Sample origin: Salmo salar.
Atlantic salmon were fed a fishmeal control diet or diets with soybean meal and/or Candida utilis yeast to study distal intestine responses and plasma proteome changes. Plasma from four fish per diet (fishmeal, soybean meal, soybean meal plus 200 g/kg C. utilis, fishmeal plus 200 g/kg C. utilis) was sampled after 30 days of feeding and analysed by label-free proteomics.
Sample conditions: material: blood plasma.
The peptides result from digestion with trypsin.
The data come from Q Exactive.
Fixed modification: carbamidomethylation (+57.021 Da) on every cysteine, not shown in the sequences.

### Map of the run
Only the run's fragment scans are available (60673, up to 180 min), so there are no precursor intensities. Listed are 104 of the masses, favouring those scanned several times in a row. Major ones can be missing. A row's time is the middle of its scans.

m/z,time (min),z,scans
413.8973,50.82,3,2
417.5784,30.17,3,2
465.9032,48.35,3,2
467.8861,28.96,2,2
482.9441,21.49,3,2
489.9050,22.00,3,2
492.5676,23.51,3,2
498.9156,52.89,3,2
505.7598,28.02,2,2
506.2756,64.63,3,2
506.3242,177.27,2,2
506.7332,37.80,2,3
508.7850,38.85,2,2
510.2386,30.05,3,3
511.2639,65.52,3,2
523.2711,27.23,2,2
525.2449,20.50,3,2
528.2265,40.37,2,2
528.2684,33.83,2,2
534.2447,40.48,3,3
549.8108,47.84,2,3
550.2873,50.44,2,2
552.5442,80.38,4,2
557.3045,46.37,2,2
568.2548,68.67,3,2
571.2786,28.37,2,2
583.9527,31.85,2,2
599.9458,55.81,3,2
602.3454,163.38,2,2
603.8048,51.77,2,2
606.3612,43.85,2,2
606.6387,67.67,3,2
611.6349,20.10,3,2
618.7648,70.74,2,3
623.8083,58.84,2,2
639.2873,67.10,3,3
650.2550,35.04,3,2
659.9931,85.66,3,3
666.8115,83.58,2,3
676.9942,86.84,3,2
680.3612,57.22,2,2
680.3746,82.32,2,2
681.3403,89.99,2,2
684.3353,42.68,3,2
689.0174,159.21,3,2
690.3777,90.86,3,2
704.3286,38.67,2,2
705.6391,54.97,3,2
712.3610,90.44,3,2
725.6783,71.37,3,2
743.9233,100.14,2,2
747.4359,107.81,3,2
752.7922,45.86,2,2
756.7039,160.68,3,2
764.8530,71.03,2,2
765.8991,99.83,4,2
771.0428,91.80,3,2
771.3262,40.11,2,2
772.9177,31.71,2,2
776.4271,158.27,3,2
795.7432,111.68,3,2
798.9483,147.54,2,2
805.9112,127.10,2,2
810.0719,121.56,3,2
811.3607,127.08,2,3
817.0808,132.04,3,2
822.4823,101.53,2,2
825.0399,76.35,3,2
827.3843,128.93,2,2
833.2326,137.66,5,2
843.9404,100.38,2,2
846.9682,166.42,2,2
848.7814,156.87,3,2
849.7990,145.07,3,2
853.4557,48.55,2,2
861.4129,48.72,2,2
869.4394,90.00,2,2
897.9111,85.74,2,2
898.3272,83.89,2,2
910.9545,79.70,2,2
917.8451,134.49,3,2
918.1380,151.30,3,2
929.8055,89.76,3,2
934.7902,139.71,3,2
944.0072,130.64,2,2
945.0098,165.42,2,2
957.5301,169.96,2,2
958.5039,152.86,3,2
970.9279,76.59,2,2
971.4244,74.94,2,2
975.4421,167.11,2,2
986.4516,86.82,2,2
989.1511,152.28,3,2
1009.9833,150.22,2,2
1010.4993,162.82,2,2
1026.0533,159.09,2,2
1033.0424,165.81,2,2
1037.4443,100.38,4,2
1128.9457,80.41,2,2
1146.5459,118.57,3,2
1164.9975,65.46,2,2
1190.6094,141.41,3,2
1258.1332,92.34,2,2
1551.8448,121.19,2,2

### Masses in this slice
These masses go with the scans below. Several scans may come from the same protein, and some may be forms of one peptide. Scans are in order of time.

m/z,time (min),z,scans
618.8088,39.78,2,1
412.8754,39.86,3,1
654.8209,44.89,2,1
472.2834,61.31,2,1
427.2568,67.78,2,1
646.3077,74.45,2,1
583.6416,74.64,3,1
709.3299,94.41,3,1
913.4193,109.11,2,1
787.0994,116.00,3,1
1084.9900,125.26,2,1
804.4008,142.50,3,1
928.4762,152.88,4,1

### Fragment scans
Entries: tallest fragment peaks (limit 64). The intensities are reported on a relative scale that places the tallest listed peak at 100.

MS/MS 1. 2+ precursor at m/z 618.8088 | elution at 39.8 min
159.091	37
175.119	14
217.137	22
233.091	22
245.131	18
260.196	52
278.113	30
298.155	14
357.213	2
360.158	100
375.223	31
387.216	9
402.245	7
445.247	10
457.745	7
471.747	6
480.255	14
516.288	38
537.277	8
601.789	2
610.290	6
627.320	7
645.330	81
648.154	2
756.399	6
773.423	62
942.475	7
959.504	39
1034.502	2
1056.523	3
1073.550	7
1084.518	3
Fragment matches: imm. W at 159.091, y1 at 175.119, b2 at 278.113, y6++ at 387.216, y3 at 402.245, y7-NH3++ at 471.747, y7++ at 480.255, y4 at 516.288, y8++ at 537.277, precursor-NH3++ at 610.290, y5-H2O at 627.320, y5 at 645.330, y6-NH3 at 756.399, y6 at 773.423, y7-NH3 at 942.475, y7 at 959.504, y8-NH3 at 1056.523, y8 at 1073.550
Call: YNWKENLNR
Match confidence: 0.99
From: Prothrombin (LOC106561958, A0A1S3KUC3)

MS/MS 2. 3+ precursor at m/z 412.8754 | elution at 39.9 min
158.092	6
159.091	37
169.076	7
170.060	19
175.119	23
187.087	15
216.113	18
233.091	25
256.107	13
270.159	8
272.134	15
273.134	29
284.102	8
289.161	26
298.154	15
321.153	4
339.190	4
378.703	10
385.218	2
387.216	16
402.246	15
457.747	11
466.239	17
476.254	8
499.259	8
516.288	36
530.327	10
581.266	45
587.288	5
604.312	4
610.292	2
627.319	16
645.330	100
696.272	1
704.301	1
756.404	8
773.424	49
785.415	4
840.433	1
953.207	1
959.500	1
Same neutral mass as scan 1, at another charge and at about the same time. Recurring here: that scan's y1, y3, y4, y5, y6, y6++ and y7.
Fragment matches: y1-NH3 at 158.092, imm. W at 159.091, y1 at 175.119, y2-NH3 at 272.134, y2 at 289.161, y6-NH3++ at 378.703, y3-NH3 at 385.218, y6++ at 387.216, y3 at 402.246, y4-NH3 at 499.259, y4 at 516.288, y5-H2O at 627.319, y5 at 645.330, b5-NH3 at 704.301, y6-NH3 at 756.404, y6 at 773.424, y7 at 959.500
Call: YNWKENLNR
Match confidence: 0.99
From: Prothrombin (LOC106561958, A0A1S3KUC3)

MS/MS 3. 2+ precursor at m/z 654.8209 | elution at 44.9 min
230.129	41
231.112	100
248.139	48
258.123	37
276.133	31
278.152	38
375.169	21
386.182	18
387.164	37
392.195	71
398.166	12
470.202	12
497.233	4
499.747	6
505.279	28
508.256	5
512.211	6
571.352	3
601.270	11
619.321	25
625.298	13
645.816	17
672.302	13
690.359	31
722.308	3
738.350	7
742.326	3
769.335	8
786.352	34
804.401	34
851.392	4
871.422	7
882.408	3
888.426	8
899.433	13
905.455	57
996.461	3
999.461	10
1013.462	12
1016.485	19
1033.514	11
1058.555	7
Fragment matches: a2 at 248.139, b2-H2O at 258.123, b2 at 276.133, y2 at 278.152, y3-NH3 at 375.169, b3-H2O at 386.182, b3-NH3 at 387.164, y3 at 392.195, y4 at 505.279, y9-H2O++ at 508.256, b5-H2O at 601.270, y5 at 619.321, precursor-H2O++ at 645.816, b6-H2O at 672.302, y6 at 690.359, b7-H2O at 786.352, y7 at 804.401, y8-NH3 at 888.426, b8-H2O at 899.433, y8 at 905.455, y9-NH3 at 1016.485, y9 at 1033.514
Call: QFQTNANINMK
Match confidence: 0.99
From: CD59 glycoprotein (ly97.3, A0A1S3QTX5)

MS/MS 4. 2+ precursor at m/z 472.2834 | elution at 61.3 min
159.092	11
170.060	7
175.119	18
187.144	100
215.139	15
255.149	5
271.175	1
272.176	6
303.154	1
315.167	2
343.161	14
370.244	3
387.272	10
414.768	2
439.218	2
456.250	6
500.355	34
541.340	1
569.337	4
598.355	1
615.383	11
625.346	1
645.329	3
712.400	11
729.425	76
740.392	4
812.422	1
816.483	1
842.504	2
Fragment matches: y1 at 175.119, a2 at 187.144, b2 at 215.139, int. IND at 343.161, y3-NH3 at 370.244, y3 at 387.272, y4 at 500.355, y5-NH3 at 598.355, y5 at 615.383, y6-NH3 at 712.400, y6 at 729.425, y7 at 842.504
Call: TINDILVR
Match confidence: 0.99
From: Prothrombin (LOC106561958, A0A1S3KUC3)

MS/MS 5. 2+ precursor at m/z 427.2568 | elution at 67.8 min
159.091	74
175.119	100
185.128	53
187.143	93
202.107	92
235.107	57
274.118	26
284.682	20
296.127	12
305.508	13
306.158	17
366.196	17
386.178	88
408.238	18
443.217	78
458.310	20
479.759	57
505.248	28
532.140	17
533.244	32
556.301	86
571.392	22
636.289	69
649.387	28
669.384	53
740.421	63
Fragment matches: y1 at 175.119, b2 at 185.128, y2 at 306.158, y3 at 443.217, y4 at 556.301, y5 at 669.384, y6 at 740.421
Call: IALLHMR
Match confidence: 0.99
From: Prothrombin (LOC106561958, A0A1S3KUC3)

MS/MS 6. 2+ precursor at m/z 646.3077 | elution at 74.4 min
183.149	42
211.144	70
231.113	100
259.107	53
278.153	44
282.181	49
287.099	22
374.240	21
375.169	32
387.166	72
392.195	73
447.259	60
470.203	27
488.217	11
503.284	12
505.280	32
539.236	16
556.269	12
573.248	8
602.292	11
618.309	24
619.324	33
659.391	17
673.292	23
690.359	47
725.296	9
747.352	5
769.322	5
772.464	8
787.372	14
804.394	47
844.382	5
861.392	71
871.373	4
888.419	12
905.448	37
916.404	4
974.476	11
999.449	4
Compared with scan 3, the neutral mass is about 17.03 Da lighter. Shared peaks include scan 3's y2, y3, y4, y5, y6, y7 and y8. Moved by the same mass: scan 3's b2 to 259.107.
Fragment matches: a2 at 231.113, b2 at 259.107, y2 at 278.153, y3-NH3 at 375.169, b3 at 387.166, y3 at 392.195, b4-H2O at 470.203, b4 at 488.217, y4 at 505.280, y5-NH3 at 602.292, y5 at 619.324, b6 at 673.292, y6 at 690.359, b7-H2O at 769.322, y7-NH3 at 787.372, y7 at 804.394, y8-NH3 at 888.419, y8 at 905.448
Call: [Gln->pyro-Glu]-QFQTNANINMK
Match confidence: 0.99
From: CD59 glycoprotein (ly97.3, A0A1S3QTX5)
Probably mixed in: AVNDGVMDCLGGEDEINK, 3+, precursor 645.95. Ions: y3 at 374.240, y4 at 503.284, b6 at 556.269, y5 at 618.309, y6 at 747.352, y8 at 861.392, y9 at 974.476

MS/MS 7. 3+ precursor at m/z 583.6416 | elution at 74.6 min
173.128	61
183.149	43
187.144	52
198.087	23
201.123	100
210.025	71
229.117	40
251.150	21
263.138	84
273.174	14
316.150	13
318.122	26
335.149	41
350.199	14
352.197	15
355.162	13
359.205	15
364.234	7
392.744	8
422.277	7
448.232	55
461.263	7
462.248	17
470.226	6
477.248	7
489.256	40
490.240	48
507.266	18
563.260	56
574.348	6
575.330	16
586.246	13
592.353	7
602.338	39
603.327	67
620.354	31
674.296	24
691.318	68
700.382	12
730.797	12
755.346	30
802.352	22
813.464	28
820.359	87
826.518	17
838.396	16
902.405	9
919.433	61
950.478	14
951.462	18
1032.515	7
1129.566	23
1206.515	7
Fragment matches: int. VE-CO at 201.123, int. VE at 229.117, int. IH at 251.150, y2-NH3 at 318.122, y2 at 335.149, b6-H2O++ at 350.199, b3-H2O at 352.197, b6++ at 359.205, int. IHL at 364.234, y3 at 448.232, b4-H2O at 489.256, b4-NH3 at 490.240, b4 at 507.266, y4 at 563.260, a5 at 592.353, b5-H2O at 602.338, b5-NH3 at 603.327, b5 at 620.354, y5-NH3 at 674.296, y5 at 691.318, b6-NH3 at 700.382, y6-H2O at 802.352, b7-NH3 at 813.464, y6 at 820.359, y7-NH3 at 902.405, y7 at 919.433, y8 at 1032.515, y9 at 1129.566
Call: QQIHLPIVEQDICR
Match confidence: 0.99
From: Prothrombin (LOC106561958, A0A1S3KUC3)

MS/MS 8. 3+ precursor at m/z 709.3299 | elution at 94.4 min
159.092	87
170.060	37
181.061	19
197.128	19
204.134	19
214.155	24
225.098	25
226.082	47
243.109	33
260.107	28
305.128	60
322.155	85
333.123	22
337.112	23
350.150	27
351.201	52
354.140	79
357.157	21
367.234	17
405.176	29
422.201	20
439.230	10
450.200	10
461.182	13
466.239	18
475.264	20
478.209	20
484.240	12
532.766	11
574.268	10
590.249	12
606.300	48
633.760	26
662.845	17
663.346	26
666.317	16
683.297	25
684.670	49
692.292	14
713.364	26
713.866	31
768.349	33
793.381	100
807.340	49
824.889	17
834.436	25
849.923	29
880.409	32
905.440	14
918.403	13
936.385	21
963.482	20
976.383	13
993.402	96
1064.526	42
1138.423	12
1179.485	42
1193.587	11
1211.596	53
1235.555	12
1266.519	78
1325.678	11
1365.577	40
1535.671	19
Fragment matches: imm. W at 159.092, y2 at 204.134, a2 at 322.155, b2 at 350.150, b3-NH3 at 461.182, y4 at 475.264, b3 at 478.209, b4-NH3 at 574.268, y10++ at 590.249, y11++ at 633.760, y12++ at 683.297, y14++ at 768.349, y7 at 807.340, y15++ at 824.889, y16-NH3++ at 880.409, y8 at 936.385, y9-NH3 at 976.383, y9 at 993.402, y10 at 1179.485, y11 at 1266.519, y12 at 1365.577
Call: WYQIGIVSWGEGCDRDGK
Match confidence: 0.99
From: Prothrombin (LOC106561958, A0A1S3KUC3)

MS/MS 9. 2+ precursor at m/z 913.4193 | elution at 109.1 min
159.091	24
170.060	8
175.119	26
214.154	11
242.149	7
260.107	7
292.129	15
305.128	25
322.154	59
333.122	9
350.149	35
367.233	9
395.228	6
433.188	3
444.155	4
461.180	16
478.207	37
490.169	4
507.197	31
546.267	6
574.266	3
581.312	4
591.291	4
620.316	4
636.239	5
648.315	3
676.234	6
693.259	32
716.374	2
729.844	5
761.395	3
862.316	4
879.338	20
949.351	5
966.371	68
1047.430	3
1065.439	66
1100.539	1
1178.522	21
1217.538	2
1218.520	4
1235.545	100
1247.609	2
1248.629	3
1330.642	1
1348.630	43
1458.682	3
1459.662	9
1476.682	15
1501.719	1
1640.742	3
Against scan 8, this peptide measures about 300.14 Da lighter. Shared peaks include that scan's b2 and b3. Shifted by that mass: scan 8's y4 to 175.119 (y1 here), y7 to 507.197 (y4 here), y8 to 636.239 (y5 here), y9 to 693.259 (y6 here), y10 to 879.338 (y7 here).
Fragment matches: imm. W at 159.091, y1 at 175.119, int. QI-CO at 214.154, int. QI at 242.149, int. YQ at 292.129, a2 at 322.154, b2 at 350.149, b3-NH3 at 461.180, b3 at 478.207, y4-NH3 at 490.169, y4 at 507.197, b4-NH3 at 574.266, b4 at 591.291, a5 at 620.316, y5 at 636.239, b5 at 648.315, y6-NH3 at 676.234, y6 at 693.259, y13-H2O++ at 729.844, b6 at 761.395, y7-NH3 at 862.316, y7 at 879.338, y8-NH3 at 949.351, y8 at 966.371, y9-H2O at 1047.430, y9 at 1065.439, y10 at 1178.522, y11-H2O at 1217.538, y11-NH3 at 1218.520, y11 at 1235.545, y12 at 1348.630, y13-H2O at 1458.682, y13-NH3 at 1459.662, y13 at 1476.682
Call: WYQIGIVSWGEGCDR
Match confidence: 0.99
From: Prothrombin (LOC106561958, A0A1S3KUC3)

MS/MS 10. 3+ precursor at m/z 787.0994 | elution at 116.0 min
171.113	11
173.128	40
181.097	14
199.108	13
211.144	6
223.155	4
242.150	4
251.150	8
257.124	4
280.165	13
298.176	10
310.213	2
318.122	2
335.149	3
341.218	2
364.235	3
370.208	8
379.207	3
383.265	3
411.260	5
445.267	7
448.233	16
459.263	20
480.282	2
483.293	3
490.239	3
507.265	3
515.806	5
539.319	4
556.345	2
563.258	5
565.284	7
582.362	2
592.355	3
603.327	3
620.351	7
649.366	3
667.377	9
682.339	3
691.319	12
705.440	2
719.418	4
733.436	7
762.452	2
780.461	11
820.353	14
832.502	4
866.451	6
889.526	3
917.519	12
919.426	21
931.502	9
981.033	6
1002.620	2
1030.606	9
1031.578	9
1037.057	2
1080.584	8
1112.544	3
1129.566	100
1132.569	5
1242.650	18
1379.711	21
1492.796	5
Compared with scan 7, this peptide measures about 610.37 Da heavier. Recurring here: scan 7's y2, y3, y4, y5, y6, y7 and y9.
Fragment matches: int. PT-CO at 171.113, a2 at 173.128, int. PT-H2O at 181.097, int. PT at 199.108, int. LP at 211.144, int. IH-CO at 223.155, int. LQ at 242.150, int. IH at 251.150, int. QQ at 257.124, b3-H2O at 280.165, b3 at 298.176, int. PIV at 310.213, y2-NH3 at 318.122, y2 at 335.149, int. VLQ at 341.218, int. IHL at 364.235, int. LQQ at 370.208, int. QIH at 379.207, int. LPTV at 411.260, y3 at 448.233, b5-H2O at 480.282, int. LQQI at 483.293, int. QQIH at 507.265, int. PTVLQ at 539.319, y4 at 563.258, y9++ at 565.284, int. PTVLQQ at 667.377, int. PIVEQD at 682.339, y5 at 691.319, y6 at 820.353, y14-NH3++ at 866.451, y7 at 919.426, y15++ at 931.502, y16++ at 981.033, y9-NH3 at 1112.544, y9 at 1129.566, y10 at 1242.650, y11 at 1379.711, y12 at 1492.796
Call: SLPTVLQQIHLPIVEQDICR
Match confidence: 0.99
From: Prothrombin (LOC106561958, A0A1S3KUC3)

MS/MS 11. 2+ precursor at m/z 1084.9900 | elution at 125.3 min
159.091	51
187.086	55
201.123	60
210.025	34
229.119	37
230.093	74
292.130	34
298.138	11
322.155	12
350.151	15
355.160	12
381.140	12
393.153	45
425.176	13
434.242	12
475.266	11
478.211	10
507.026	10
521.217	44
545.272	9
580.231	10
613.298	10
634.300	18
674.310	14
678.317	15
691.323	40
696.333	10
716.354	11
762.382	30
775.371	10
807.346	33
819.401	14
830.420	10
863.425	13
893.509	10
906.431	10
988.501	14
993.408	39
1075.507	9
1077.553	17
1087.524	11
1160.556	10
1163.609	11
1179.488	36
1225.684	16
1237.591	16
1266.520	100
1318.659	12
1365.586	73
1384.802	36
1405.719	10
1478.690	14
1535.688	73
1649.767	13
Compared with scan 8, the neutral mass is about 43.00 Da heavier. The peaks in common include scan 8's y4, y7, y9, y10, y11 and y12. Shifted by that mass: scan 8's b2 to 393.153, b3 to 521.217.
Fragment matches: imm. W at 159.091, b1 at 230.093, int. YQ at 292.130, b2 at 393.153, y4 at 475.266, b3 at 521.217, b4 at 634.300, b5 at 691.323, y7 at 807.346, y9 at 993.408, y10 at 1179.488, y11 at 1266.520, y12 at 1365.586, y13 at 1478.690, y14 at 1535.688
Call: [Carbamyl]-WYQIGIVSWGEGCDRDGK
Match confidence: 0.90
From: Prothrombin (LOC106561958, A0A1S3KUC3)

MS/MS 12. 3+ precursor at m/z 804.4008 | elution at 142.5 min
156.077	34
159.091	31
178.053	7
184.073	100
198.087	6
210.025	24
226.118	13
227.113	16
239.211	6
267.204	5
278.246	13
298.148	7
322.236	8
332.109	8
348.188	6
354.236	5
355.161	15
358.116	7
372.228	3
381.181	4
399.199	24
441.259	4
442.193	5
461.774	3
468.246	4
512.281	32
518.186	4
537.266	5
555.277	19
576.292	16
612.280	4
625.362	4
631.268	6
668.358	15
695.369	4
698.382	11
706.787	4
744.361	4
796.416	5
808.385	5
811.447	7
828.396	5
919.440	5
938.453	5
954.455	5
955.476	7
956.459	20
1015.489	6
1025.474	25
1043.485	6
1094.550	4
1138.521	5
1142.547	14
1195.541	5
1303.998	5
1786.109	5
Fragment matches: y1 at 156.077, imm. W at 159.091, int. PQ at 226.118, y2 at 227.113, y3 at 298.148, int. SDE at 332.109, int. PQE at 355.161, y4-H2O at 381.181, y4 at 399.199, b4 at 442.193, int. PQEL at 468.246, y5 at 512.281, int. SDEW at 518.186, b5-H2O at 537.266, b5 at 555.277, y6 at 625.362, b6 at 668.358, y7 at 811.447, b7 at 828.396, b9-H2O at 938.453, b9 at 956.459, a10 at 1015.489, b10-H2O at 1025.474, b10 at 1043.485, y10 at 1142.547
Call: SPQELLCGASLISDEWILTAAH
Match confidence: 0.99
From: Prothrombin (LOC106561958, A0A1S3KUC3)

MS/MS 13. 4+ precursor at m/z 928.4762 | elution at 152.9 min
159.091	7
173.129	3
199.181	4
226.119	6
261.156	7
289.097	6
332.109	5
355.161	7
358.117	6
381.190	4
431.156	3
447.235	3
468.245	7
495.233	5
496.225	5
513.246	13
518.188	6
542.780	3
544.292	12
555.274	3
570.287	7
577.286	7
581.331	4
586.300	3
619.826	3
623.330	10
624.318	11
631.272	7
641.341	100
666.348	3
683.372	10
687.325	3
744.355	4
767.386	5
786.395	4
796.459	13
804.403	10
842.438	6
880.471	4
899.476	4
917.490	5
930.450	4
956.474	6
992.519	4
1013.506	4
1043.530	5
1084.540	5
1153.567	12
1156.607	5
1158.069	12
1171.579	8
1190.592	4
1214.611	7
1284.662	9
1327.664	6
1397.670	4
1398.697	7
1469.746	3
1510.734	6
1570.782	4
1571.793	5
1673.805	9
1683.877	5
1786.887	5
Fragment matches: imm. W at 159.091, int. PQ at 226.119, y2 at 261.156, int. CGA at 289.097, int. SDE at 332.109, int. PQE at 355.161, int. PPW at 381.190, int. DEW at 431.156, y3 at 447.235, int. PQEL at 468.245, int. PPWN at 495.233, int. SDEW at 518.188, b10++ at 542.780, y4 at 544.292, b5 at 570.287, b11-H2O++ at 577.286, int. PQELL at 581.331, b11++ at 586.300, y5-NH3 at 624.318, y5 at 641.341, b6-NH3 at 666.348, b6 at 683.372, b7 at 796.459, y6 at 804.403, y14++ at 842.438, y7 at 917.490, b9 at 1013.506, b10 at 1084.540, b11-H2O at 1153.567, b11 at 1171.579, y9 at 1190.592, b12 at 1284.662, y10 at 1327.664, y11 at 1398.697, y12 at 1469.746, y13 at 1570.782, y13 isotope at 1571.793, y14 at 1683.877
Call: KSPQELLCGASLISDEWILTAAHCILYPPWNK
Match confidence: 0.99
From: Prothrombin (LOC106561958, A0A1S3KUC3)

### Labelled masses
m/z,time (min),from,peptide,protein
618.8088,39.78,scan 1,YNWKENLNR,Prothrombin (A0A1S3KUC3)
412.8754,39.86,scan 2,YNWKENLNR,Prothrombin (A0A1S3KUC3)
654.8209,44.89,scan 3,QFQTNANINMK,ly97.3
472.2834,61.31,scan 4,TINDILVR,Prothrombin (A0A1S3KUC3)
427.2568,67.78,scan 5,IALLHMR,Prothrombin (A0A1S3KUC3)
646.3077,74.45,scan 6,[Gln->pyro-Glu]-QFQTNANINMK,ly97.3
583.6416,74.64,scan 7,QQIHLPIVEQDICR,Prothrombin (A0A1S3KUC3)
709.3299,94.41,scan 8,WYQIGIVSWGEGCDRDGK,Prothrombin (A0A1S3KUC3)
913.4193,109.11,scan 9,WYQIGIVSWGEGCDR,Prothrombin (A0A1S3KUC3)
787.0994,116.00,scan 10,SLPTVLQQIHLPIVEQDICR,Prothrombin (A0A1S3KUC3)
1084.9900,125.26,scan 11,[Carbamyl]-WYQIGIVSWGEGCDRDGK,Prothrombin (A0A1S3KUC3)
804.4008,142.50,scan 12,SPQELLCGASLISDEWILTAAH,Prothrombin (A0A1S3KUC3)
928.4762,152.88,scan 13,KSPQELLCGASLISDEWILTAAHCILYPPWNK,Prothrombin (A0A1S3KUC3)

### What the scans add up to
- Scans 1, 2, 4, 5, 7, 8, 9, 10, 11, 12 and 13: 9 peptides of Prothrombin (LOC106561958, A0A1S3KUC3). These scans cover residues 381-412, 415-422, 450-458, 460-466, 514-533 and 578-595 of its 622 residues.